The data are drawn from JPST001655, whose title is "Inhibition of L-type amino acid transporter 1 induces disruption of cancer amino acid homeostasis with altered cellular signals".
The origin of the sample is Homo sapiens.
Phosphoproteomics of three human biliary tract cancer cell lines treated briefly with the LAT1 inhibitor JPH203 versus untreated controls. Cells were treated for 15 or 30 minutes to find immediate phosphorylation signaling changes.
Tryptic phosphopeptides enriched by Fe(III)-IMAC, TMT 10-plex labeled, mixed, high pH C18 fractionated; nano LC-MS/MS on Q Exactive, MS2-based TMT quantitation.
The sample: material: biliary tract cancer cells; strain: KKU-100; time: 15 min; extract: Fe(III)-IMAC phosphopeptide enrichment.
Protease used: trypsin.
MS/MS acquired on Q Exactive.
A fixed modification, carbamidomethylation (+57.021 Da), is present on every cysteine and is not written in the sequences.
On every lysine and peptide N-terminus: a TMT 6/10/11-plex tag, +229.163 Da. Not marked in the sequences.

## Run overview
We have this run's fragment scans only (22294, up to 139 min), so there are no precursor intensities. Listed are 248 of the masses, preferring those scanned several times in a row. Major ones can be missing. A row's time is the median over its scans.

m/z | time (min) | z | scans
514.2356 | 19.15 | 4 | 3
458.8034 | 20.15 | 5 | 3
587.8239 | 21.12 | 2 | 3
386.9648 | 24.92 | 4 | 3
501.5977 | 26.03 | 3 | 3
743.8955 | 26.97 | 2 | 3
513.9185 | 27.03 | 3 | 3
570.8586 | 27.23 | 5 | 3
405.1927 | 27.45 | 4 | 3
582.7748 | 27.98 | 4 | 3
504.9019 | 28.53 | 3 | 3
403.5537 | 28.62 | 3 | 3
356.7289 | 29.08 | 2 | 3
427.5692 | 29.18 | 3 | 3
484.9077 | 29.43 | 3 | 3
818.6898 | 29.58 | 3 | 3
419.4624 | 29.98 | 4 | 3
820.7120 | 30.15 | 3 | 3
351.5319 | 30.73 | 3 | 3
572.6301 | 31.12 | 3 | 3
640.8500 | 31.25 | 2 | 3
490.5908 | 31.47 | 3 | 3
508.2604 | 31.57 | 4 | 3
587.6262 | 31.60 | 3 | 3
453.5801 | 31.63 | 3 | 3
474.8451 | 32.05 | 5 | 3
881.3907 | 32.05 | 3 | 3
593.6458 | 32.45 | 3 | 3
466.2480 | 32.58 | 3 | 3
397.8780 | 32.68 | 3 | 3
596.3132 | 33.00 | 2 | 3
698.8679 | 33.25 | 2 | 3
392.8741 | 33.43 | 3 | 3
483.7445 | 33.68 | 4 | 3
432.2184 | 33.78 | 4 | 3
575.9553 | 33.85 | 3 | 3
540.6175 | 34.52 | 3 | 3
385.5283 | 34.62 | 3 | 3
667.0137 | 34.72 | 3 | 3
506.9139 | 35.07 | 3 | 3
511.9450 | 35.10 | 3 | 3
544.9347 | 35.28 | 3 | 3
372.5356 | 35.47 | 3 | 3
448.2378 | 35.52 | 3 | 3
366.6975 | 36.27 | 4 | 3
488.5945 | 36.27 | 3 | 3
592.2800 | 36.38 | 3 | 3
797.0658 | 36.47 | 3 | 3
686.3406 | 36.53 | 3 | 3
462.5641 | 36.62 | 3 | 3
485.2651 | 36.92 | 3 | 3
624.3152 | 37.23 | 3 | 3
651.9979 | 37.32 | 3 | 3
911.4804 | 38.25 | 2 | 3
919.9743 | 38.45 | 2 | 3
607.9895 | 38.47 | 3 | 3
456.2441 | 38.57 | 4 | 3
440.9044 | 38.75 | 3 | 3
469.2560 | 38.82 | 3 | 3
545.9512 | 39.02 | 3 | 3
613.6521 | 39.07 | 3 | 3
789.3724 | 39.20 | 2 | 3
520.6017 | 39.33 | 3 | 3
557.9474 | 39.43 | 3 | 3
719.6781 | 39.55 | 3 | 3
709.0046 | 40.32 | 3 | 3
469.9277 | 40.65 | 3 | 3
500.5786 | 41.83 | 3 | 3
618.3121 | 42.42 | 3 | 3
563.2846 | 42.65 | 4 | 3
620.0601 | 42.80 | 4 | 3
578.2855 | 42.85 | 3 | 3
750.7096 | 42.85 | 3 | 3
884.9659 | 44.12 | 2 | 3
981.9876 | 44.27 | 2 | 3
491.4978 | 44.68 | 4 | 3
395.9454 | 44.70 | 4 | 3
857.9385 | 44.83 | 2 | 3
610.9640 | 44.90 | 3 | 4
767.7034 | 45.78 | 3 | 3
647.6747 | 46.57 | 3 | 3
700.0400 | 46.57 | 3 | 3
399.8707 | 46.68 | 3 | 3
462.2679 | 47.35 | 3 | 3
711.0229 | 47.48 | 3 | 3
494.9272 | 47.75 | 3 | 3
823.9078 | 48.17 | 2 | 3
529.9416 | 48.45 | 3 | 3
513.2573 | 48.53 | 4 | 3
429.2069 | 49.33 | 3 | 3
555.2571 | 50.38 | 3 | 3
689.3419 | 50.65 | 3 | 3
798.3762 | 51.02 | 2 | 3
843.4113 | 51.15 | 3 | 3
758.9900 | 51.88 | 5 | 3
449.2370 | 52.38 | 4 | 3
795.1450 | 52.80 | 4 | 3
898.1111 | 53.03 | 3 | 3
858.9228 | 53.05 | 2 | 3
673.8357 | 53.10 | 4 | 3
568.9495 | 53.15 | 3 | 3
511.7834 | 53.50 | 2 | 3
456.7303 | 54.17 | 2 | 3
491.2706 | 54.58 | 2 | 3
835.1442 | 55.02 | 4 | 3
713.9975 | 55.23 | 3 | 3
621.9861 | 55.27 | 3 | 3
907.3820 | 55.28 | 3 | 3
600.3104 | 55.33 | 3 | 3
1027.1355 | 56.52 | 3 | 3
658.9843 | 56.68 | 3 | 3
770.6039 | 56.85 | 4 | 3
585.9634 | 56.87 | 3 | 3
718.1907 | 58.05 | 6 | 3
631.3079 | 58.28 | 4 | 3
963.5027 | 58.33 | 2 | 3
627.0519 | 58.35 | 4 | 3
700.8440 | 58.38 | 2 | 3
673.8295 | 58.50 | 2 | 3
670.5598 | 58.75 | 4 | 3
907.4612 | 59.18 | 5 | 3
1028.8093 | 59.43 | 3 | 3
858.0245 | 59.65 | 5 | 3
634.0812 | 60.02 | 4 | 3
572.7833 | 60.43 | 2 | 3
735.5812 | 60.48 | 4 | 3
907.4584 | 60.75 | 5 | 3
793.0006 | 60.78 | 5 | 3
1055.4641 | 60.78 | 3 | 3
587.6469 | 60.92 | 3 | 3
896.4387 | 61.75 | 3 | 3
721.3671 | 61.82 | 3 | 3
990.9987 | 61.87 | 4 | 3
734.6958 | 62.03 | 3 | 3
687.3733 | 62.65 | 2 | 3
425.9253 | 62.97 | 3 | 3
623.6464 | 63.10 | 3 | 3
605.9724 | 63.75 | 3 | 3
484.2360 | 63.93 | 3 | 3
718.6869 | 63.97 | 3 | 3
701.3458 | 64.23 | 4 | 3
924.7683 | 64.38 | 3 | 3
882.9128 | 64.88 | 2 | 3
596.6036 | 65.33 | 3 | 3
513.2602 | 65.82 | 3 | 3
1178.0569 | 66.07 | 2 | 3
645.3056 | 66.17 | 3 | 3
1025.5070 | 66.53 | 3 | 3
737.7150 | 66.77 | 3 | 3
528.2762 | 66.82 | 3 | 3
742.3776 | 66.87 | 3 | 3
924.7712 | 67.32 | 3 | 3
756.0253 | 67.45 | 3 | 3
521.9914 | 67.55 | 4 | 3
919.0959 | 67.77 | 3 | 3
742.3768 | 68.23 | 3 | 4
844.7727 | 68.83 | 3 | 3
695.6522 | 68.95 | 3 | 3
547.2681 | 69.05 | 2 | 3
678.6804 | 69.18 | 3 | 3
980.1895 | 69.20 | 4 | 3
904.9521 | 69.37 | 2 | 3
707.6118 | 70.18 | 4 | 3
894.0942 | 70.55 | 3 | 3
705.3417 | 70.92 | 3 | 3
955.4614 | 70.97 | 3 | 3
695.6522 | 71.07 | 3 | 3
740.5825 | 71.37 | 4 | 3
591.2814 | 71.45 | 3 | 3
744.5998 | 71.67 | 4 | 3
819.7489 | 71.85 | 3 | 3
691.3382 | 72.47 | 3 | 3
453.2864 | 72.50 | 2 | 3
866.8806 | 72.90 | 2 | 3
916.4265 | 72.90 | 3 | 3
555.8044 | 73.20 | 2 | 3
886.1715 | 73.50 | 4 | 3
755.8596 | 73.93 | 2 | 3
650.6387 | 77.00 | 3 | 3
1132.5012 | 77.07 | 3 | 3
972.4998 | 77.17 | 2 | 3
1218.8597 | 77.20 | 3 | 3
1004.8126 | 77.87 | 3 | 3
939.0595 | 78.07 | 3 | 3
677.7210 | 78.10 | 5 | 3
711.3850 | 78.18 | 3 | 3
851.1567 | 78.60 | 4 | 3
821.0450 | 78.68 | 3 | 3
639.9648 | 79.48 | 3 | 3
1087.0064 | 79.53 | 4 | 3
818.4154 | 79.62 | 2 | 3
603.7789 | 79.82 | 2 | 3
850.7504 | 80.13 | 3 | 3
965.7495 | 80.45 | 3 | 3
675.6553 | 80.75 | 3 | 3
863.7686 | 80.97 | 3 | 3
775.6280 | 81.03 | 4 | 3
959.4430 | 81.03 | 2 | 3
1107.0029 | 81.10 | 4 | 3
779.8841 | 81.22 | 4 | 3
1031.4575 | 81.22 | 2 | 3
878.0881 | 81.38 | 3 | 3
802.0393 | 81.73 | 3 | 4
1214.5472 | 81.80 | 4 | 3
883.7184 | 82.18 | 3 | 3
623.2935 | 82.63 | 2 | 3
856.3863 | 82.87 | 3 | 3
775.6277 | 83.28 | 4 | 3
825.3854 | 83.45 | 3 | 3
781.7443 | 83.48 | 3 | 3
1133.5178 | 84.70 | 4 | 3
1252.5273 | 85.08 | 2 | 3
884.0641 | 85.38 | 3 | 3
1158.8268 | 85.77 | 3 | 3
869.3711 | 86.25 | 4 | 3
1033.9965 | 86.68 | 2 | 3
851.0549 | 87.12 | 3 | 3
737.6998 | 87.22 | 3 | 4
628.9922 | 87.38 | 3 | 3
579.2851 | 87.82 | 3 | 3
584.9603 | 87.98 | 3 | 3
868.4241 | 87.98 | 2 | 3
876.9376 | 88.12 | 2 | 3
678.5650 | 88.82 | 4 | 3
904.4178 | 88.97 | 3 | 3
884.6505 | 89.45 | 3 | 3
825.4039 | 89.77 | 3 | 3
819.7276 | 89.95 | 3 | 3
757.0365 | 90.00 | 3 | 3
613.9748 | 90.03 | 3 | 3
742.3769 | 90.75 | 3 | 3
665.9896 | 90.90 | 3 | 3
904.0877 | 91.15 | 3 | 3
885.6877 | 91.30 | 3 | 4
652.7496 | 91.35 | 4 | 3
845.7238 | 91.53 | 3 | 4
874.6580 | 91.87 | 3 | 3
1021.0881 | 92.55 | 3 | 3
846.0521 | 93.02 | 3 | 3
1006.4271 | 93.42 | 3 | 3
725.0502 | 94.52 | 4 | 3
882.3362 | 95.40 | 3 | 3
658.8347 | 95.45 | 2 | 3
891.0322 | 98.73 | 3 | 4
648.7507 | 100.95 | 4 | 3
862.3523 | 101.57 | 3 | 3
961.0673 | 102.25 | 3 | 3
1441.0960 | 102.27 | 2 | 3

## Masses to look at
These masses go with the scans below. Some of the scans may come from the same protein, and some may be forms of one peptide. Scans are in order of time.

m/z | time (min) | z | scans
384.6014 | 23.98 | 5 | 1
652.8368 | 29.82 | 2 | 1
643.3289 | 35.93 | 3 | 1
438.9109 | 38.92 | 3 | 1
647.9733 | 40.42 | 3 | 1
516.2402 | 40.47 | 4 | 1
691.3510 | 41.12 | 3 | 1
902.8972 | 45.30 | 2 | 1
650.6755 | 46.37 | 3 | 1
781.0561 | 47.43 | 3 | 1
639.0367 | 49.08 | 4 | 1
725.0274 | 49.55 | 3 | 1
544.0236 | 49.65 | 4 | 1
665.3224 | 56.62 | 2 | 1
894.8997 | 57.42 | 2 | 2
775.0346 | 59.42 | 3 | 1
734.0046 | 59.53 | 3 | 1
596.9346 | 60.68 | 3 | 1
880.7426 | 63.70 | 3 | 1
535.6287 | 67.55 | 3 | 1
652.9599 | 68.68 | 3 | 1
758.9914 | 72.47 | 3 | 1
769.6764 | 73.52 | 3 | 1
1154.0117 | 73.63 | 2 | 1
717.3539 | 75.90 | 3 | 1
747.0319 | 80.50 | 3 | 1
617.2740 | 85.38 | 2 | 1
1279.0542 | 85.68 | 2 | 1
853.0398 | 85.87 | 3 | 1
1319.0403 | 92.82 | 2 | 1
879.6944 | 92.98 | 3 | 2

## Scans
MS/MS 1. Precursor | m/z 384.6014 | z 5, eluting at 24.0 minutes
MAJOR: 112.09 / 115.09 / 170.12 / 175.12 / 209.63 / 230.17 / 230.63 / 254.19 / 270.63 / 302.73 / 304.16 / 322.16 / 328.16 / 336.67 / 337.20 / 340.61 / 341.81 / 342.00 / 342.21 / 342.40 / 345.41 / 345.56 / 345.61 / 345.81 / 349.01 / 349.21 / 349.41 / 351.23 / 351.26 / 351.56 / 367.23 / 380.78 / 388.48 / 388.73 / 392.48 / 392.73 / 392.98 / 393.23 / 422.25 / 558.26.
Candidate: no peptide assigned

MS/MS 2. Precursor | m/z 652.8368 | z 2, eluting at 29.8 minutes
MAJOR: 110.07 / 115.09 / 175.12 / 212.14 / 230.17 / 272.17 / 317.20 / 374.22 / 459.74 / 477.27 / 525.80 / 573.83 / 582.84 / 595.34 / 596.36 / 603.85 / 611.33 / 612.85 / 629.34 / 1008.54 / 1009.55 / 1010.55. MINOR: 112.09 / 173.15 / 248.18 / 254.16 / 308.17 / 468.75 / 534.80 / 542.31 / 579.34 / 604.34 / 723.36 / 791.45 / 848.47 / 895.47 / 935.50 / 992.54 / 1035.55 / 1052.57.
Candidate: SGPAS[+79.9663]PARPR
Estimated confidence: 99%
Not ruled out: none close
What each peak is: 175.12 -> y1, 272.17 -> y2, 596.36 -> y5, 317.20 -> b1, 374.22 -> b2, 542.31 -> b4, 254.16 -> y2-H2O, 579.34 -> y5-NH3, 611.33 -> b5-H3PO4, 603.85 -> prec-H3PO4++, 112.09 -> imm. R-NH3, 230.17 -> whole tag

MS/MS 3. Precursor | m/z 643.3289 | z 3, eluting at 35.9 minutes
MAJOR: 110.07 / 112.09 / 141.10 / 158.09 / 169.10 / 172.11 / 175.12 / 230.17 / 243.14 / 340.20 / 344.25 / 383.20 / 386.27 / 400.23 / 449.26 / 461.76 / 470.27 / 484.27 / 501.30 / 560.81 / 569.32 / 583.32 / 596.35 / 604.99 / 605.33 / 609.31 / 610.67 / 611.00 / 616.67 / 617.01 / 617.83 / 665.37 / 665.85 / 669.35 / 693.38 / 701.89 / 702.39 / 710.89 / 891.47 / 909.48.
Candidate: RDAGGPRPES[+79.9663]PVPAGR
Estimated confidence: 90%
Not ruled out: none close
What each peak is: 175.12 -> y1, 400.23 -> y4, 596.35 -> y6, 386.27 -> b1, 501.30 -> b2, 470.27 -> b7++, 583.32 -> b9++, 158.09 -> y1-NH3, 383.20 -> y4-NH3, 665.37 -> y7-H3PO4, 891.47 -> y9-H3PO4, 484.27 -> b2-NH3, 669.35 -> b5-NH3, 461.76 -> b7-NH3++, 617.83 -> b10-H3PO4++, 610.67 -> prec-H3PO4+++, 141.10 -> internal PA-CO, 169.10 -> internal PA, 112.09 -> imm. R-NH3, 230.17 -> whole tag, 611.00 -> prec-H3PO4+++ isotope

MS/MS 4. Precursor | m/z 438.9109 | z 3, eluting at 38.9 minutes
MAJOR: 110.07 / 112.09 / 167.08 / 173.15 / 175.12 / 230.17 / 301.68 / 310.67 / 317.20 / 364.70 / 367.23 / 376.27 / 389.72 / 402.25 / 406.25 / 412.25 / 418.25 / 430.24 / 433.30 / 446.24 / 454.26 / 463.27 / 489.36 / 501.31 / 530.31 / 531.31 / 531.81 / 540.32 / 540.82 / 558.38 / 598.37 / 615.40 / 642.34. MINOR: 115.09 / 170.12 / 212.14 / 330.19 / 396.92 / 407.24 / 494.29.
Candidate: SERGS[+79.9663]LK
Estimated confidence: 99%
Not ruled out: none close
What each peak is: 376.27 -> y1, 489.36 -> y2, 317.20 -> b1, 446.24 -> b2, 301.68 -> b3++, 330.19 -> b4++, 558.38 -> y3-H3PO4, 615.40 -> y4-H3PO4, 642.34 -> b4-NH3, 364.70 -> b5-H3PO4++, 418.25 -> a2, 406.25 -> prec-H3PO4+++, 112.09 -> imm. R-NH3, 230.17 -> whole tag

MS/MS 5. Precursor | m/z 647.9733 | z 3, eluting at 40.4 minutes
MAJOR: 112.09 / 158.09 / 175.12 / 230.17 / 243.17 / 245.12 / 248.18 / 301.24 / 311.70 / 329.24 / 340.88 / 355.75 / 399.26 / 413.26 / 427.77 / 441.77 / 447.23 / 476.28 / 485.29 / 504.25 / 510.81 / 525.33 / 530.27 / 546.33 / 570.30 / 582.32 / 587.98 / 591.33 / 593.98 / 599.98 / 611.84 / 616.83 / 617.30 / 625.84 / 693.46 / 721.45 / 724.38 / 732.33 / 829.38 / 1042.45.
Candidate: VRGPVSGS[+79.9663]PDSM[+15.9949]NASR
Estimated confidence: 50%
Not ruled out: VRGPVSGSPDS[+79.9663]M[+15.9949]NASR, probability 45%
These differ only in where the modification sits.
What each peak is, assuming the first: 175.12 -> y1, 447.23 -> y4, 329.24 -> b1, 243.17 -> b2++, 413.26 -> b6++, 441.77 -> b7++, 158.09 -> y1-NH3, 245.12 -> y2-NH3, 530.27 -> y5-CH4SO, 617.30 -> y6-CH4SO, 732.33 -> y7-CH4SO, 829.38 -> y8-CH4SO, 525.33 -> b3-NH3, 311.70 -> b4-NH3++, 721.45 -> b5-NH3, 476.28 -> b8-H3PO4++, 582.32 -> b10-H3PO4++, 625.84 -> b11-H3PO4++, 301.24 -> a1, 112.09 -> imm. R-NH3, 230.17 -> whole tag

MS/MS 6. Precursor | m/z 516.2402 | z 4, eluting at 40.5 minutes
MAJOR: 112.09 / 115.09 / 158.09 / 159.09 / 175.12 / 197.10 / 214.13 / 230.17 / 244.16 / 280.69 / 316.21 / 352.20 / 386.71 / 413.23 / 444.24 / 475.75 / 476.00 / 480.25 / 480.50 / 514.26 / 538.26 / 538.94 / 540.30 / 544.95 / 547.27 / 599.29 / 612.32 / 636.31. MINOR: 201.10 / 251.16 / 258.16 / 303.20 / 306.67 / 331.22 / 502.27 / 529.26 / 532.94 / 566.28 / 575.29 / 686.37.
Candidate: TRTDS[+79.9663]TSDGRPAWM[+15.9949]R
Estimated confidence: 70%
Not ruled out: TRTDSTS[+79.9663]DGRPAWM[+15.9949]R, probability 10%
These differ only in where the modification sits.
What each peak is, assuming the first: 175.12 -> y1, 331.22 -> b1, 244.16 -> b2++, 352.20 -> b4++, 158.09 -> y1-NH3, 258.16 -> y2-CH4SO, 444.24 -> y3-CH4SO, 612.32 -> y5-CH4SO, 686.37 -> b4-NH3, 386.71 -> b5-H3PO4++, 538.26 -> b8-H3PO4++, 112.09 -> imm. R-NH3, 159.09 -> imm. W, 230.17 -> whole tag

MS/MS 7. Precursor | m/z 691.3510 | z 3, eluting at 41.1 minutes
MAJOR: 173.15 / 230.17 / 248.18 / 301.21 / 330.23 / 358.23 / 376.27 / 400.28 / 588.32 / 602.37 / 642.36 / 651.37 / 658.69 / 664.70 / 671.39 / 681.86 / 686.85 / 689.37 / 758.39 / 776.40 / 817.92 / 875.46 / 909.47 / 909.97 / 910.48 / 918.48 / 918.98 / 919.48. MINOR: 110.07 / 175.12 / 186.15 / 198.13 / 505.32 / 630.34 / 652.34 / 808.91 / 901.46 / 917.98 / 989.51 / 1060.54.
Candidate: QTETSVNASRS[+79.9663]PEK
Estimated confidence: 98%
Not ruled out: none close
What each peak is: 376.27 -> y1, 505.32 -> y2, 602.37 -> y3, 358.23 -> b1, 588.32 -> b3, 689.37 -> b4, 776.40 -> b5, 875.46 -> b6, 989.51 -> b7, 1060.54 -> b8, 652.34 -> b10++, 671.39 -> y4-H3PO4, 758.39 -> b5-H2O, 686.85 -> b11-H3PO4++, 330.23 -> a1, 658.69 -> prec-H3PO4+++, 230.17 -> whole tag

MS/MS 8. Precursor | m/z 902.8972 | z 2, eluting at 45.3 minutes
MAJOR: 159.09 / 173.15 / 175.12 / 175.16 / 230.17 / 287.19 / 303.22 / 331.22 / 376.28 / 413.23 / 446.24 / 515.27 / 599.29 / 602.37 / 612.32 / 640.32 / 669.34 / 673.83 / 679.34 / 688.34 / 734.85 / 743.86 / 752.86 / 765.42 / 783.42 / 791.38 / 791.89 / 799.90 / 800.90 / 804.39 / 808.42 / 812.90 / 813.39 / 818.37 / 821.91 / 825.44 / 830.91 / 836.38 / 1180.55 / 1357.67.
Candidate: TDS[+79.9663]TSDGRPAWM[+15.9949]R
Estimated confidence: 60%
Not ruled out: TDSTS[+79.9663]DGRPAWM[+15.9949]R, probability 20%; TDST[+79.9663]SDGRPAWM[+15.9949]R, probability 5%
These differ only in where the modification sits.
What each peak is, assuming the first: 175.12 -> y1, 331.22 -> b1, 446.24 -> b2, 612.32 -> y5-CH4SO, 825.44 -> y7-CH4SO, 515.27 -> b3-H3PO4, 818.37 -> b6-H3PO4, 303.22 -> a1, 159.09 -> imm. W, 230.17 -> whole tag

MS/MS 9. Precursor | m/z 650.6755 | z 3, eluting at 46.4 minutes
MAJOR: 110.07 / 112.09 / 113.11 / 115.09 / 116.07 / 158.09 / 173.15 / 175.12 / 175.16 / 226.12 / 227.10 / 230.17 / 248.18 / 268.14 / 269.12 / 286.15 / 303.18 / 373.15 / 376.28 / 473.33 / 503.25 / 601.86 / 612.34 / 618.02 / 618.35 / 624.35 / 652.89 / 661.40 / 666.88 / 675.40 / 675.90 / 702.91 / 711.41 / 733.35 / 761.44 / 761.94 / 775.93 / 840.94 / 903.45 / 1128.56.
Candidate: LRS[+79.9663]RPQGLTEAEQR
Estimated confidence: 90%
Not ruled out: none close
What each peak is: 175.12 -> y1, 303.18 -> y2, 503.25 -> y4, 733.35 -> y6, 903.45 -> y8, 1128.56 -> y10, 158.09 -> y1-NH3, 286.15 -> y2-NH3, 675.40 -> b10-H3PO4++, 618.02 -> prec-H3PO4+++, 112.09 -> imm. R-NH3, 230.17 -> whole tag, 618.35 -> prec-H3PO4+++ isotope, 675.90 -> b10-H3PO4++ isotope

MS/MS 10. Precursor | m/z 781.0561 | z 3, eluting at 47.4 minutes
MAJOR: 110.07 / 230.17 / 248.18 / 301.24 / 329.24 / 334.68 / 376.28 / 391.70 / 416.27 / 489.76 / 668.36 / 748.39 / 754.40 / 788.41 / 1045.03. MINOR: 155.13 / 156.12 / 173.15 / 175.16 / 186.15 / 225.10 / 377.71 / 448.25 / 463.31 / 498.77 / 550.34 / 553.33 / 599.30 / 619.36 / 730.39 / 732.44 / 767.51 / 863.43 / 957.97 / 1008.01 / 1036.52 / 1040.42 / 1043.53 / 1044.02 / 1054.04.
Candidate: VSHDNLTVERDES[+79.9663]SSK
Estimated confidence: 95%
Not ruled out: none close
What each peak is: 376.28 -> y1, 463.31 -> y2, 550.34 -> y3, 329.24 -> b1, 416.27 -> b2, 553.33 -> b3, 668.36 -> b4, 334.68 -> b4++, 391.70 -> b5++, 448.25 -> b6++, 498.77 -> b7++, 748.39 -> b11++, 619.36 -> y4-H3PO4, 863.43 -> y6-H3PO4, 788.41 -> y12-H3PO4++, 957.97 -> y15-H3PO4++, 489.76 -> b7-H2O++, 301.24 -> a1, 225.10 -> internal SH, 110.07 -> imm. H, 230.17 -> whole tag

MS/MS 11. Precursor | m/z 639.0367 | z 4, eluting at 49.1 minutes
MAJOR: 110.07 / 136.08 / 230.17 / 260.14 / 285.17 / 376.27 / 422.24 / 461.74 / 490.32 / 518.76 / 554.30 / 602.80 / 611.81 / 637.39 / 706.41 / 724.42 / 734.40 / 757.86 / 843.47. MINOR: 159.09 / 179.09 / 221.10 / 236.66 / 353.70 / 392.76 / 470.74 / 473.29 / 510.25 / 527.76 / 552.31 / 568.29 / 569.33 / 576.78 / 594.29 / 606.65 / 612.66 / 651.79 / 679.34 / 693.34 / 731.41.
Candidate: RNSHTDNVS[+79.9663]YEHS[+79.9663]FNK
Estimated confidence: 65%
Not ruled out: RNS[+79.9663]HTDNVSYEHS[+79.9663]FNK, probability 25%
These differ only in where the modification sits.
What each peak is, assuming the first: 376.27 -> y1, 490.32 -> y2, 637.39 -> y3, 470.74 -> b6++, 527.76 -> b7++, 473.29 -> y2-NH3, 843.47 -> y5-H3PO4, 422.24 -> y5-H3PO4++, 569.33 -> b3-H2O, 285.17 -> b3-H2O++, 353.70 -> b4-H2O++, 461.74 -> b6-H2O++, 518.76 -> b7-H2O++, 568.29 -> b8-H2O++, 611.81 -> b9-H3PO4++, 651.79 -> b9-H2O++, 693.34 -> b10-H3PO4++, 757.86 -> b11-H3PO4++, 110.07 -> imm. H, 136.08 -> imm. Y, 230.17 -> whole tag

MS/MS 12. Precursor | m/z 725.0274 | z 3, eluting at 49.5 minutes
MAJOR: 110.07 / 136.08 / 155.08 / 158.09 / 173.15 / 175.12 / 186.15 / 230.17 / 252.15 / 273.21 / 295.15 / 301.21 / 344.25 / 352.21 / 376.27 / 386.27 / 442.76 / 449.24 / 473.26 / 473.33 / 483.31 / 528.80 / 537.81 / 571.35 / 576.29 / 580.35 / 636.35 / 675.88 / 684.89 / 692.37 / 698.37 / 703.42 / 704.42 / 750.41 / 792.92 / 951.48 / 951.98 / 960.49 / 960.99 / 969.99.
Candidate: AGDGS[+79.9663]SVKEVETYHR
Estimated confidence: 50%
Not ruled out: AGDGSS[+79.9663]VKEVETYHR, probability 40%
These differ only in where the modification sits.
What each peak is, assuming the first: 175.12 -> y1, 576.29 -> y4, 301.21 -> b1, 473.26 -> b3, 158.09 -> y1-NH3, 295.15 -> y2-NH3, 636.35 -> b9-H3PO4++, 750.41 -> b11-H3PO4++, 273.21 -> a1, 692.37 -> prec-H3PO4+++, 110.07 -> imm. H, 136.08 -> imm. Y, 230.17 -> whole tag

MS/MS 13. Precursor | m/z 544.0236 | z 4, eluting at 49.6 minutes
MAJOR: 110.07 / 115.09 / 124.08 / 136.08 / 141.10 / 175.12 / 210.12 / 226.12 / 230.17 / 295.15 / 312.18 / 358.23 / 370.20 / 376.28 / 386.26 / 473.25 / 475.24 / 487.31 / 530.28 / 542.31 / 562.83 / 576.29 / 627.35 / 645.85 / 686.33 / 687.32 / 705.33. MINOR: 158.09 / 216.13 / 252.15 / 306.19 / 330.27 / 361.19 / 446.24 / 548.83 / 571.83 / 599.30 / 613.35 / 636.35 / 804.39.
Candidate: AGDGSS[+79.9663]VKEVETYHR
Estimated confidence: 55%
Not ruled out: AGDGS[+79.9663]SVKEVETYHR, probability 40%
These differ only in where the modification sits.
What each peak is, assuming the first: 175.12 -> y1, 312.18 -> y2, 475.24 -> y3, 576.29 -> y4, 705.33 -> y5, 804.39 -> y6, 645.85 -> y8++, 358.23 -> b2, 473.25 -> b3, 530.28 -> b4, 158.09 -> y1-NH3, 295.15 -> y2-NH3, 687.32 -> y5-H2O, 599.30 -> b5-H2O, 686.33 -> b6-H3PO4, 571.83 -> b8-H3PO4++, 636.35 -> b9-H3PO4++, 487.31 -> internal KE, 110.07 -> imm. H, 136.08 -> imm. Y, 230.17 -> whole tag

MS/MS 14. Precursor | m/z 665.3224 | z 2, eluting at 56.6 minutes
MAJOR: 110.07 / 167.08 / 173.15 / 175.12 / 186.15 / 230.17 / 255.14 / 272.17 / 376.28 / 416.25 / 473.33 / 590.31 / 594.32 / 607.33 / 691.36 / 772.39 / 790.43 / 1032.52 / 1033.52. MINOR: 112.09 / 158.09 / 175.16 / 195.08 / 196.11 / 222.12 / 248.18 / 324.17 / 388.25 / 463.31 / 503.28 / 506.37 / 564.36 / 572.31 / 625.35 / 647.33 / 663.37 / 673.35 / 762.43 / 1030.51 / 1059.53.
Candidate: WSSTVTS[+79.9663]PR
Estimated confidence: 95%
Not ruled out: none close
What each peak is: 175.12 -> y1, 272.17 -> y2, 416.25 -> b1, 503.28 -> b2, 590.31 -> b3, 691.36 -> b4, 790.43 -> b5, 158.09 -> y1-NH3, 255.14 -> y2-NH3, 572.31 -> b3-H2O, 673.35 -> b4-H2O, 388.25 -> a1, 663.37 -> a4, 762.43 -> a5, 112.09 -> imm. R-NH3, 230.17 -> whole tag

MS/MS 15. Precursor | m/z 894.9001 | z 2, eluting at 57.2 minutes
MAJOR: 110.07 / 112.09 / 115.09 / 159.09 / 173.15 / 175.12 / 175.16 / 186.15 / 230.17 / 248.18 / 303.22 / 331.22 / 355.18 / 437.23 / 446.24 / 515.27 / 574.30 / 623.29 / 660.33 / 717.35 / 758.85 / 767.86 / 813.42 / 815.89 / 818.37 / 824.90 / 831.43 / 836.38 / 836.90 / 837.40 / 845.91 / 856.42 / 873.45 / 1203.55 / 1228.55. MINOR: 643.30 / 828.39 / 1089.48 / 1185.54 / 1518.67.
Candidate: TDS[+79.9663]TSDGRPAWMR
Estimated confidence: 75%
Not ruled out: TDSTS[+79.9663]DGRPAWMR, probability 15%; TDST[+79.9663]SDGRPAWMR, probability 10%
These differ only in where the modification sits.
What each peak is, assuming the first: 175.12 -> y1, 660.33 -> y5, 873.45 -> y7, 437.23 -> y7++, 331.22 -> b1, 446.24 -> b2, 643.30 -> y5-NH3, 856.42 -> y7-NH3, 623.29 -> y11-H3PO4++, 515.27 -> b3-H3PO4, 818.37 -> b6-H3PO4, 758.85 -> b12-H3PO4++, 303.22 -> a1, 845.91 -> prec-H3PO4++, 355.18 -> internal PAW, 112.09 -> imm. R-NH3, 159.09 -> imm. W, 230.17 -> whole tag

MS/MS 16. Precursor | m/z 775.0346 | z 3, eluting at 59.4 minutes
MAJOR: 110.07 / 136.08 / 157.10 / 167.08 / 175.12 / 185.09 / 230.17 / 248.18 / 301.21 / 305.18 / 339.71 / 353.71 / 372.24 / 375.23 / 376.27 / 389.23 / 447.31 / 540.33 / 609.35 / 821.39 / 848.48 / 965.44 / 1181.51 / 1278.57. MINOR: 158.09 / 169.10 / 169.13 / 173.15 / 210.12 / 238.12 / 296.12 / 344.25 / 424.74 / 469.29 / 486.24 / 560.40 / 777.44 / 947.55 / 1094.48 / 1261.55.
Candidate: AAPAS[+79.9663]PAAVPSEGSGGSTTGWR
Estimated confidence: 99%
Not ruled out: none close
What each peak is: 175.12 -> y1, 821.39 -> y8, 965.44 -> y10, 1094.48 -> y11, 1181.51 -> y12, 1278.57 -> y13, 301.21 -> b1, 372.24 -> b2, 469.29 -> b3, 540.33 -> b4, 158.09 -> y1-NH3, 609.35 -> b5-H3PO4, 777.44 -> b7-H3PO4, 848.48 -> b8-H3PO4, 947.55 -> b9-H3PO4, 344.25 -> a2, 157.10 -> internal PS-CO, 167.08 -> internal PS-H2O, 169.10 -> internal AP, 185.09 -> internal PS, 230.17 -> whole tag

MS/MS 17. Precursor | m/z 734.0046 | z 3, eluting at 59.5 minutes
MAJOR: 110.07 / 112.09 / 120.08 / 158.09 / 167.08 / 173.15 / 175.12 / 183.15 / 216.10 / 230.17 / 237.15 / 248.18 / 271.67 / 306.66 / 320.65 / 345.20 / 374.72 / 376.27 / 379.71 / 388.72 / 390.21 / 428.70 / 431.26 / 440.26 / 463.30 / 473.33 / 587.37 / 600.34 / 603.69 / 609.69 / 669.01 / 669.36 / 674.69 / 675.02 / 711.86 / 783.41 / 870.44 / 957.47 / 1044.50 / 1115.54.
Candidate: SRS[+79.9663]FSLASSSNS[+79.9663]PISQR
Estimated confidence: 95%
Not ruled out: none close
What each peak is: 175.12 -> y1, 390.21 -> y3, 600.34 -> y5, 237.15 -> b2++, 320.65 -> b3++, 158.09 -> y1-NH3, 669.36 -> y6-H3PO4, 783.41 -> y7-H3PO4, 870.44 -> y8-H3PO4, 957.47 -> y9-H3PO4, 1044.50 -> y10-H3PO4, 1115.54 -> y11-H3PO4, 271.67 -> b3-H3PO4++, 345.20 -> b4-H3PO4++, 388.72 -> b5-H3PO4++, 428.70 -> b5-H2O++, 216.10 -> internal SQ, 112.09 -> imm. R-NH3, 120.08 -> imm. F, 230.17 -> whole tag

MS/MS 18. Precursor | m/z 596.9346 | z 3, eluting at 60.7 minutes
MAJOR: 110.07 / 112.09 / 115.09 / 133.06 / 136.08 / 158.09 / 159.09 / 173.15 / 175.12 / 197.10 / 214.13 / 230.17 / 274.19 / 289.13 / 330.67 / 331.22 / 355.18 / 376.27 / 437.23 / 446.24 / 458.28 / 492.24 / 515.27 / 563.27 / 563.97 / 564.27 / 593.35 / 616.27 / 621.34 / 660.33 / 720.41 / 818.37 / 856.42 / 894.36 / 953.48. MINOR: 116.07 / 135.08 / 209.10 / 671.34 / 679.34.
Candidate: TDS[+79.9663]TSDGRPAWMR
Estimated confidence: 75%
Not ruled out: TDSTS[+79.9663]DGRPAWMR, probability 10%; TDST[+79.9663]SDGRPAWMR, probability 10%
These differ only in where the modification sits.
What each peak is, assuming the first: 175.12 -> y1, 492.24 -> y3, 563.27 -> y4, 660.33 -> y5, 330.67 -> y5++, 437.23 -> y7++, 331.22 -> b1, 446.24 -> b2, 158.09 -> y1-NH3, 289.13 -> y2-NH3, 856.42 -> y7-NH3, 515.27 -> b3-H3PO4, 818.37 -> b6-H3PO4, 564.27 -> prec-H3PO4+++, 214.13 -> internal GR, 355.18 -> internal PAW, 112.09 -> imm. R-NH3, 159.09 -> imm. W, 230.17 -> whole tag

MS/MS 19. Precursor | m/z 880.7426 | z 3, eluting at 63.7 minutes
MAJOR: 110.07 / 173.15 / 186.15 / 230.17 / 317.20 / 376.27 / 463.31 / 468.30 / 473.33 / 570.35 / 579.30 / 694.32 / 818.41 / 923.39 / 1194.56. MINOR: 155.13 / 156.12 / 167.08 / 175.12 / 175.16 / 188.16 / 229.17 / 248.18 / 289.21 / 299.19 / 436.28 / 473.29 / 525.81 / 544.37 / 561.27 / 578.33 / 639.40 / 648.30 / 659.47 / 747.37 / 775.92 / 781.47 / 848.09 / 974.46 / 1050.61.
Candidate: SFDDNDS[+79.9663]EELEDKDSK
Estimated confidence: 99%
Not ruled out: none close
What each peak is: 376.27 -> y1, 463.31 -> y2, 578.33 -> y3, 468.30 -> y4++, 1050.61 -> y5, 525.81 -> y5++, 775.92 -> y9++, 317.20 -> b1, 579.30 -> b3, 694.32 -> b4, 923.39 -> b6, 289.21 -> a1, 436.28 -> a2, 848.09 -> prec-H3PO4+++, 230.17 -> whole tag

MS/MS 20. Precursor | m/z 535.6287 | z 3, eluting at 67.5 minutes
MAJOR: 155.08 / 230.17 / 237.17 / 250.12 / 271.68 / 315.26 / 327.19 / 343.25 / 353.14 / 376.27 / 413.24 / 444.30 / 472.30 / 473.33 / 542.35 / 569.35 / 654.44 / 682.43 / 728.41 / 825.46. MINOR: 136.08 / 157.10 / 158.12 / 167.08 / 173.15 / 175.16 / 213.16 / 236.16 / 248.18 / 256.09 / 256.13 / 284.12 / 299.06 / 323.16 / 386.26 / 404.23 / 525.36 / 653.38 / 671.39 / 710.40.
Candidate: IEPIPGES[+79.9663]PK
Estimated confidence: 99%
Not ruled out: none close
What each peak is: 376.27 -> y1, 473.33 -> y2, 237.17 -> y2++, 343.25 -> b1, 472.30 -> b2, 569.35 -> b3, 682.43 -> b4, 542.35 -> y3-H3PO4, 271.68 -> y3-H3PO4++, 671.39 -> y4-H3PO4, 728.41 -> y5-H3PO4, 825.46 -> y6-H3PO4, 413.24 -> y6-H3PO4++, 315.26 -> a1, 444.30 -> a2, 654.44 -> a4, 155.08 -> internal PG, 284.12 -> internal PGE, 230.17 -> whole tag

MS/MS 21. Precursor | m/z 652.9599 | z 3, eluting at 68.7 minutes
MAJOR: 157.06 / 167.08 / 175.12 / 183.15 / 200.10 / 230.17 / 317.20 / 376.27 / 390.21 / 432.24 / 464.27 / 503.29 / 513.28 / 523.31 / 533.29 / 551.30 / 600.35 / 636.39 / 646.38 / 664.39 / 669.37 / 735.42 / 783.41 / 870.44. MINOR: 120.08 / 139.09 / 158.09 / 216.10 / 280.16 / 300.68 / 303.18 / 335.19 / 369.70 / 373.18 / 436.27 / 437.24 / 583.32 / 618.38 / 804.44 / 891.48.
Relative to scan 17, this peptide measures about 243.13 Da lighter. Shared peaks include that scan's y1, y3 and y5.
Candidate: SFSLAS[+79.9663]SSNS[+79.9663]PISQR
Estimated confidence: 55%
Not ruled out: SFSLASS[+79.9663]SNS[+79.9663]PISQR, probability 40%
These differ only in where the modification sits.
What each peak is, assuming the first: 175.12 -> y1, 303.18 -> y2, 390.21 -> y3, 503.29 -> y4, 600.35 -> y5, 300.68 -> y5++, 317.20 -> b1, 464.27 -> b2, 551.30 -> b3, 664.39 -> b4, 735.42 -> b5, 158.09 -> y1-NH3, 373.18 -> y3-NH3, 583.32 -> y5-NH3, 669.37 -> y6-H3PO4, 335.19 -> y6-H3PO4++, 783.41 -> y7-H3PO4, 870.44 -> y8-H3PO4, 533.29 -> b3-H2O, 646.38 -> b4-H2O, 804.44 -> b6-H3PO4, 891.48 -> b7-H3PO4, 436.27 -> a2, 523.31 -> a3, 636.39 -> a4, 216.10 -> internal SQ, 120.08 -> imm. F, 230.17 -> whole tag

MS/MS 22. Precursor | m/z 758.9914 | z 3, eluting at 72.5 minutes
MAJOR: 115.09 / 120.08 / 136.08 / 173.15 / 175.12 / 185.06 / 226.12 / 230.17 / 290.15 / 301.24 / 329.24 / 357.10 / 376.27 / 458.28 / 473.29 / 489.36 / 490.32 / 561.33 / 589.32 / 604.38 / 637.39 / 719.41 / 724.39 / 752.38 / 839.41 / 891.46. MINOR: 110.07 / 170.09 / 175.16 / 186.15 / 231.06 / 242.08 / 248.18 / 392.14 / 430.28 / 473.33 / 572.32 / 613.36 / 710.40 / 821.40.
Candidate: VEMYSGS[+79.9663]DDDDDFNK
Estimated confidence: 95%
Not ruled out: none close
What each peak is: 376.27 -> y1, 490.32 -> y2, 637.39 -> y3, 329.24 -> b1, 458.28 -> b2, 589.32 -> b3, 752.38 -> b4, 839.41 -> b5, 473.29 -> y2-NH3, 821.40 -> b5-H2O, 301.24 -> a1, 430.28 -> a2, 561.33 -> a3, 724.39 -> a4, 231.06 -> internal DD, 120.08 -> imm. F, 136.08 -> imm. Y, 230.17 -> whole tag

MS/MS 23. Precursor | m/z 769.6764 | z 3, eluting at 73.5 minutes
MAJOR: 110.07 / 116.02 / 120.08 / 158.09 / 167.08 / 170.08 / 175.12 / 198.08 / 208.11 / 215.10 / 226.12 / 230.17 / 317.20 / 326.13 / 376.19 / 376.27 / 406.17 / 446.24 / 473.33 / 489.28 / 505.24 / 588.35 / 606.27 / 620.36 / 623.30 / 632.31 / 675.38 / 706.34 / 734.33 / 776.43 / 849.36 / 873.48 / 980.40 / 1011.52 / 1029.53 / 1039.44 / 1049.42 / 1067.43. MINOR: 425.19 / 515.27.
Candidate: SECQDMSLSS[+79.9663]PTSVLGGSR
Estimated confidence: 90%
Not ruled out: SECQDMSLS[+79.9663]SPTSVLGGSR, probability 10%
These differ only in where the modification sits.
What each peak is, assuming the first: 175.12 -> y1, 376.19 -> y4, 489.28 -> y5, 588.35 -> y6, 675.38 -> y7, 776.43 -> y8, 873.48 -> y9, 317.20 -> b1, 446.24 -> b2, 606.27 -> b3, 734.33 -> b4, 849.36 -> b5, 980.40 -> b6, 1067.43 -> b7, 158.09 -> y1-NH3, 1029.53 -> y11-H3PO4, 515.27 -> y11-H3PO4++, 1049.42 -> b7-H2O, 706.34 -> a4, 1039.44 -> a7, 230.17 -> whole tag

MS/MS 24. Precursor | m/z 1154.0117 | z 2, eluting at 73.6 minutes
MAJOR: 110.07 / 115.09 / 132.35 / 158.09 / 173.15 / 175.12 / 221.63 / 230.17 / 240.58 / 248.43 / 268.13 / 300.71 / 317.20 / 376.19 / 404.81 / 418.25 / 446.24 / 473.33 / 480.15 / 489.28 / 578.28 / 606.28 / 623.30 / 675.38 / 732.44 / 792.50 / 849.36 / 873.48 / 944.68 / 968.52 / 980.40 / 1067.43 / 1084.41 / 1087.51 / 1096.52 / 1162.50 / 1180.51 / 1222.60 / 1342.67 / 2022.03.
The same neutral mass as scan 23, at another charge and at about the same time. Recurring here: that scan's b5, b6, b7, y1, y4, y5, y7 and y9.
Candidate: SECQDMSLSS[+79.9663]PTSVLGGSR
Estimated confidence: 95%
Not ruled out: none close
What each peak is: 175.12 -> y1, 376.19 -> y4, 489.28 -> y5, 675.38 -> y7, 873.48 -> y9, 317.20 -> b1, 446.24 -> b2, 606.28 -> b3, 849.36 -> b5, 980.40 -> b6, 1067.43 -> b7, 158.09 -> y1-NH3, 1162.50 -> b8-H2O, 418.25 -> a2, 578.28 -> a3, 230.17 -> whole tag

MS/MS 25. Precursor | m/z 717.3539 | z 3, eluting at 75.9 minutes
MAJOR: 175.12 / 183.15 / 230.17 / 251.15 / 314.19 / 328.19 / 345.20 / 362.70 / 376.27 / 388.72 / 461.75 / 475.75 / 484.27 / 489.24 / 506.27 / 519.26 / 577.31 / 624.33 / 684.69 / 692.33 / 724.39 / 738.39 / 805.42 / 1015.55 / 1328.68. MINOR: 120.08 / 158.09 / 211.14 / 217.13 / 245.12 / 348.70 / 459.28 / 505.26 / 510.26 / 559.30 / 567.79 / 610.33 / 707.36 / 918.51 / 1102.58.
Candidate: DRPGS[+79.9663]PESPLLDAPFSR
Estimated confidence: 99%
Not ruled out: none close
What each peak is: 175.12 -> y1, 506.27 -> y4, 577.31 -> y5, 692.33 -> y6, 805.42 -> y7, 918.51 -> y8, 1015.55 -> y9, 1102.58 -> y10, 1328.68 -> y12, 345.20 -> b1, 251.15 -> b2++, 328.19 -> b4++, 158.09 -> y1-NH3, 245.12 -> y2-NH3, 489.24 -> y4-NH3, 559.30 -> y5-H2O, 484.27 -> b2-NH3, 724.39 -> b5-H3PO4, 362.70 -> b5-H3PO4++, 475.75 -> b7-H3PO4++, 519.26 -> b8-H3PO4++, 567.79 -> b9-H3PO4++, 624.33 -> b10-H3PO4++, 738.39 -> b12-H3PO4++, 684.69 -> prec-H3PO4+++, 183.15 -> internal PL-CO, 211.14 -> internal PL, 120.08 -> imm. F, 230.17 -> whole tag

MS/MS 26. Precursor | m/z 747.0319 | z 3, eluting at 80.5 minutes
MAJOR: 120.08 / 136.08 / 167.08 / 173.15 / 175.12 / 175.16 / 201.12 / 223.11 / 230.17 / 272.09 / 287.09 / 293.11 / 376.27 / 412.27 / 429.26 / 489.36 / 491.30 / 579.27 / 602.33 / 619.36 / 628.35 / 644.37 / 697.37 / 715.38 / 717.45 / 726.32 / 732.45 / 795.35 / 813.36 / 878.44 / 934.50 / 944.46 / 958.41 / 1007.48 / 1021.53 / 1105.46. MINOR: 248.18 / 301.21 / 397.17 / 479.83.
Candidate: S[+79.9663]LSESYELSSDLQDK
Estimated confidence: 95%
Not ruled out: none close
What each peak is: 376.27 -> y1, 491.30 -> y2, 619.36 -> y3, 732.45 -> y4, 934.50 -> y6, 1021.53 -> y7, 397.17 -> b1, 726.32 -> b4, 813.36 -> b5, 1105.46 -> b7, 602.33 -> y3-NH3, 412.27 -> b2-H3PO4, 579.27 -> b3-H2O, 628.35 -> b4-H3PO4, 715.38 -> b5-H3PO4, 795.35 -> b5-H2O, 878.44 -> b6-H3PO4, 958.41 -> b6-H2O, 1007.48 -> b7-H3PO4, 201.12 -> internal LS, 293.11 -> internal YE, 136.08 -> imm. Y, 230.17 -> whole tag

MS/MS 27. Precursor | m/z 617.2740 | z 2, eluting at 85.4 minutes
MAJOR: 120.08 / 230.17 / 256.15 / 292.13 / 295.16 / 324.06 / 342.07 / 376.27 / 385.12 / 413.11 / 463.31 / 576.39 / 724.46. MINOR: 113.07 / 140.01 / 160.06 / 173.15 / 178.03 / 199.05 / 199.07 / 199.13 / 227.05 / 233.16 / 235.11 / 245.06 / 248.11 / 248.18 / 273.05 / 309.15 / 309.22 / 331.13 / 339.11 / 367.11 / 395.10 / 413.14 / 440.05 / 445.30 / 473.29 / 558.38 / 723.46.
Candidate: unassigned

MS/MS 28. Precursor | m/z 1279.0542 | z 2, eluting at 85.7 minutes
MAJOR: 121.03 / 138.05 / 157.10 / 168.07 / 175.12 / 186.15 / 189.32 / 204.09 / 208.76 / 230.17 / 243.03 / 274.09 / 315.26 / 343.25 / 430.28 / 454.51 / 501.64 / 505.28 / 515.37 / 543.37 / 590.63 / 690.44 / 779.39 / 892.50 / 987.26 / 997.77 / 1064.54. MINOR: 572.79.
Candidate: LSLFSDGDS[+79.9663]SESEDTLSSSER
Estimated confidence: 30%
Not ruled out: LSLFSDGDSSES[+79.9663]EDTLSSSER, probability 30%; LSLFSDGDSS[+79.9663]ESEDTLSSSER, probability 25%
These differ only in where the modification sits.
What each peak is, assuming the first: 175.12 -> y1, 779.39 -> y7, 343.25 -> b1, 430.28 -> b2, 543.37 -> b3, 690.44 -> b4, 892.50 -> b6, 1064.54 -> b8, 315.26 -> a1, 515.37 -> a3, 230.17 -> whole tag

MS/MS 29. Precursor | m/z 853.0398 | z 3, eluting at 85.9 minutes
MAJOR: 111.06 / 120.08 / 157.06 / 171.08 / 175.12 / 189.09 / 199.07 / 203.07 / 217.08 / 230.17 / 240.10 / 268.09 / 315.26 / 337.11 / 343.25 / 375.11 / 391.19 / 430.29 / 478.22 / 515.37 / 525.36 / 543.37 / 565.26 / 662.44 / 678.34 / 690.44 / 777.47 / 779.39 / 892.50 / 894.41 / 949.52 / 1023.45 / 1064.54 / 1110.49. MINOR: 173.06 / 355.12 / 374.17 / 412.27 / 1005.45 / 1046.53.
Candidate: LSLFSDGDSS[+79.9663]ESEDTLSSSER
Estimated confidence: 65%
Not ruled out: LSLFSDGDS[+79.9663]SESEDTLSSSER, probability 30%
These differ only in where the modification sits.
What each peak is, assuming the first: 175.12 -> y1, 391.19 -> y3, 478.22 -> y4, 565.26 -> y5, 678.34 -> y6, 779.39 -> y7, 894.41 -> y8, 1023.45 -> y9, 1110.49 -> y10, 343.25 -> b1, 430.29 -> b2, 543.37 -> b3, 690.44 -> b4, 777.47 -> b5, 892.50 -> b6, 949.52 -> b7, 1064.54 -> b8, 374.17 -> y3-NH3, 1005.45 -> y9-H2O, 412.27 -> b2-H2O, 525.36 -> b3-H2O, 1046.53 -> b8-H2O, 315.26 -> a1, 515.37 -> a3, 662.44 -> a4, 173.06 -> internal DG, 189.09 -> internal ES-CO, 199.07 -> internal ES-H2O, 203.07 -> internal SD, 217.08 -> internal ES, 375.11 -> internal SDGD, 120.08 -> imm. F, 230.17 -> whole tag

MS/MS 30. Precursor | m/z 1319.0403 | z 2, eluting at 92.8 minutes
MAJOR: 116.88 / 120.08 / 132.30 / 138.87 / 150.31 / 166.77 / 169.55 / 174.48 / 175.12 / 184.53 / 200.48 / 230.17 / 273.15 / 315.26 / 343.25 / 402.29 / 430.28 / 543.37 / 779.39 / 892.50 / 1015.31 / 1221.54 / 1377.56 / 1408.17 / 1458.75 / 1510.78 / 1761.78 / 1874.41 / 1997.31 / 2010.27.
Candidate: LSLFSDGDS[+79.9663]S[+79.9663]ESEDTLSSSER
Estimated confidence: 35%
Not ruled out: LSLFSDGDS[+79.9663]SES[+79.9663]EDTLSSSER, probability 30%; LSLFSDGDSS[+79.9663]ES[+79.9663]EDTLSSSER, probability 15%
These differ only in where the modification sits.
What each peak is, assuming the first: 175.12 -> y1, 779.39 -> y7, 343.25 -> b1, 430.28 -> b2, 543.37 -> b3, 892.50 -> b6, 315.26 -> a1, 402.29 -> a2, 120.08 -> imm. F, 230.17 -> whole tag

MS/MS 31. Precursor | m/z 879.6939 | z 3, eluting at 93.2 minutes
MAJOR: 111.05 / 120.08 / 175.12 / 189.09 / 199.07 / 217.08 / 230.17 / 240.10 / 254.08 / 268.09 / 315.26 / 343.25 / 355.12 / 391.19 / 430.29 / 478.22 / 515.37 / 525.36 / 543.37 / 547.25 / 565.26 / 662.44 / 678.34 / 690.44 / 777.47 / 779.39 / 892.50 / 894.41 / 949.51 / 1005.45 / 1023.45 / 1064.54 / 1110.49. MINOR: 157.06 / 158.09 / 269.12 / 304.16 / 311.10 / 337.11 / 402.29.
Candidate: LSLFSDGDS[+79.9663]S[+79.9663]ESEDTLSSSER
Estimated confidence: 90%
Not ruled out: none close
What each peak is: 175.12 -> y1, 304.16 -> y2, 391.19 -> y3, 478.22 -> y4, 565.26 -> y5, 678.34 -> y6, 779.39 -> y7, 894.41 -> y8, 1023.45 -> y9, 1110.49 -> y10, 343.25 -> b1, 430.29 -> b2, 543.37 -> b3, 690.44 -> b4, 777.47 -> b5, 892.50 -> b6, 949.51 -> b7, 1064.54 -> b8, 158.09 -> y1-NH3, 547.25 -> y5-H2O, 1005.45 -> y9-H2O, 525.36 -> b3-H2O, 315.26 -> a1, 402.29 -> a2, 515.37 -> a3, 662.44 -> a4, 189.09 -> internal ES-CO, 199.07 -> internal ES-H2O, 217.08 -> internal ES, 120.08 -> imm. F, 230.17 -> whole tag

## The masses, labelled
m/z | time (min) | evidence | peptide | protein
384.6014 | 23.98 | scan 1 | unknown | -
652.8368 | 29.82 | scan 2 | SGPAS[+79.9663]PARPR | ATAD2
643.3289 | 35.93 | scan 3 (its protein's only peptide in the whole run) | RDAGGPRPES[+79.9663]PVPAGR | PTDSS2 (rests on one peptide)
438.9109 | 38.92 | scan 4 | SERGS[+79.9663]LK | IQSEC1 (or a close relative)
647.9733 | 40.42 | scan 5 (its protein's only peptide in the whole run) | VRGPVSGS[+79.9663]PDSM[+15.9949]NASR (site uncertain) | IKBKB (rests on one peptide)
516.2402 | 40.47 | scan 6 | TRTDS[+79.9663]TSDGRPAWM[+15.9949]R (site uncertain) | DYNC1H1
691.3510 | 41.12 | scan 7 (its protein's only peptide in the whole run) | QTETSVNASRS[+79.9663]PEK | MPHOSPH9 (rests on one peptide)
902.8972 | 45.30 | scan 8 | TDS[+79.9663]TSDGRPAWM[+15.9949]R (site uncertain) | DYNC1H1
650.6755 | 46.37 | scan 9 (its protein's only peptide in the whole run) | LRS[+79.9663]RPQGLTEAEQR | NFKB2 (rests on one peptide)
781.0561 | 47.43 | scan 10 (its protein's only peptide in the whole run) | VSHDNLTVERDES[+79.9663]SSK | MID1 (rests on one peptide)
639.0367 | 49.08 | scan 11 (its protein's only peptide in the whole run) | RNSHTDNVS[+79.9663]YEHS[+79.9663]FNK (site uncertain) | ADGRG6 (rests on one peptide)
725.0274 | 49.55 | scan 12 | AGDGS[+79.9663]SVKEVETYHR (site uncertain) | ATAD2
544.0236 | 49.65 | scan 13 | AGDGSS[+79.9663]VKEVETYHR (site uncertain) | ATAD2
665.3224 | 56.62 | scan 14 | WSSTVTS[+79.9663]PR | VRK3
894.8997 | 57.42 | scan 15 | TDS[+79.9663]TSDGRPAWMR (site uncertain) | DYNC1H1
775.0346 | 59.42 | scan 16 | AAPAS[+79.9663]PAAVPSEGSGGSTTGWR | CENPB
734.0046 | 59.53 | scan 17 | SRS[+79.9663]FSLASSSNS[+79.9663]PISQR | OSBPL11
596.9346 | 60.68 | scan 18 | TDS[+79.9663]TSDGRPAWMR (site uncertain) | DYNC1H1
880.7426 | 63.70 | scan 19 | SFDDNDS[+79.9663]EELEDKDSK | EIF5B
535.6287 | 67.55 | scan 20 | IEPIPGES[+79.9663]PK | EIF5B
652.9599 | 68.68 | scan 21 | SFSLAS[+79.9663]SSNS[+79.9663]PISQR (site uncertain) | OSBPL11
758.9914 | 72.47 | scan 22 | VEMYSGS[+79.9663]DDDDDFNK | EIF5B
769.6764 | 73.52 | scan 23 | SECQDMSLSS[+79.9663]PTSVLGGSR (site uncertain) | PCNT
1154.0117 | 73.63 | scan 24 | SECQDMSLSS[+79.9663]PTSVLGGSR | PCNT
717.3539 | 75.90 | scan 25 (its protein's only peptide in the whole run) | DRPGS[+79.9663]PESPLLDAPFSR | SHROOM3 (rests on one peptide)
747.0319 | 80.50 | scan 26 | S[+79.9663]LSESYELSSDLQDK | IQSEC1
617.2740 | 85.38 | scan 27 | unknown | -
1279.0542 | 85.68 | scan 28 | LSLFSDGDS[+79.9663]SESEDTLSSSER (site uncertain) | VRK3
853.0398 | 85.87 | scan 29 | LSLFSDGDSS[+79.9663]ESEDTLSSSER (site uncertain) | VRK3
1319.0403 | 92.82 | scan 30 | LSLFSDGDS[+79.9663]S[+79.9663]ESEDTLSSSER (only a guess) | VRK3, if the peptide is right
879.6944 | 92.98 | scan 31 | LSLFSDGDS[+79.9663]S[+79.9663]ESEDTLSSSER | VRK3

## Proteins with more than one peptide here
- Scans 2, 12 and 13: 2 peptides of ATPase family AAA domain-containing protein 2 (ATAD2, Q6PL18). These scans cover residues 56-70 and 323-332 of its 1390 residues.
- Scans 4 and 26: 2 peptides of IQ motif and SEC7 domain-containing protein 1 (IQSEC1, Q6DN90). These scans cover residues 105-119 and 396-402 of its 963 residues. 1 of the peptides could also come from a close relative.
- Scans 6, 8, 15 and 18: 2 peptides of Cytoplasmic dynein 1 heavy chain 1 (DYNC1H1, Q14204). These scans cover residues 4364-4378 of its 4646 residues.
- Scans 14, 28, 29 and 31: 2 peptides of Serine/threonine-protein kinase VRK3 (VRK3, Q8IV63). These scans cover residues 65-94 of its 474 residues. Scan 30 may belong here too.
- Scans 17 and 21: 2 peptides of Oxysterol-binding protein-related protein 11 (OSBPL11, Q9BXB4). These scans cover residues 170-186 of its 747 residues.
- Scans 19, 20 and 22: 3 peptides of Eukaryotic translation initiation factor 5B (EIF5B, O60841). These scans cover residues 107-122, 131-145 and 1161-1170 of its 1220 residues.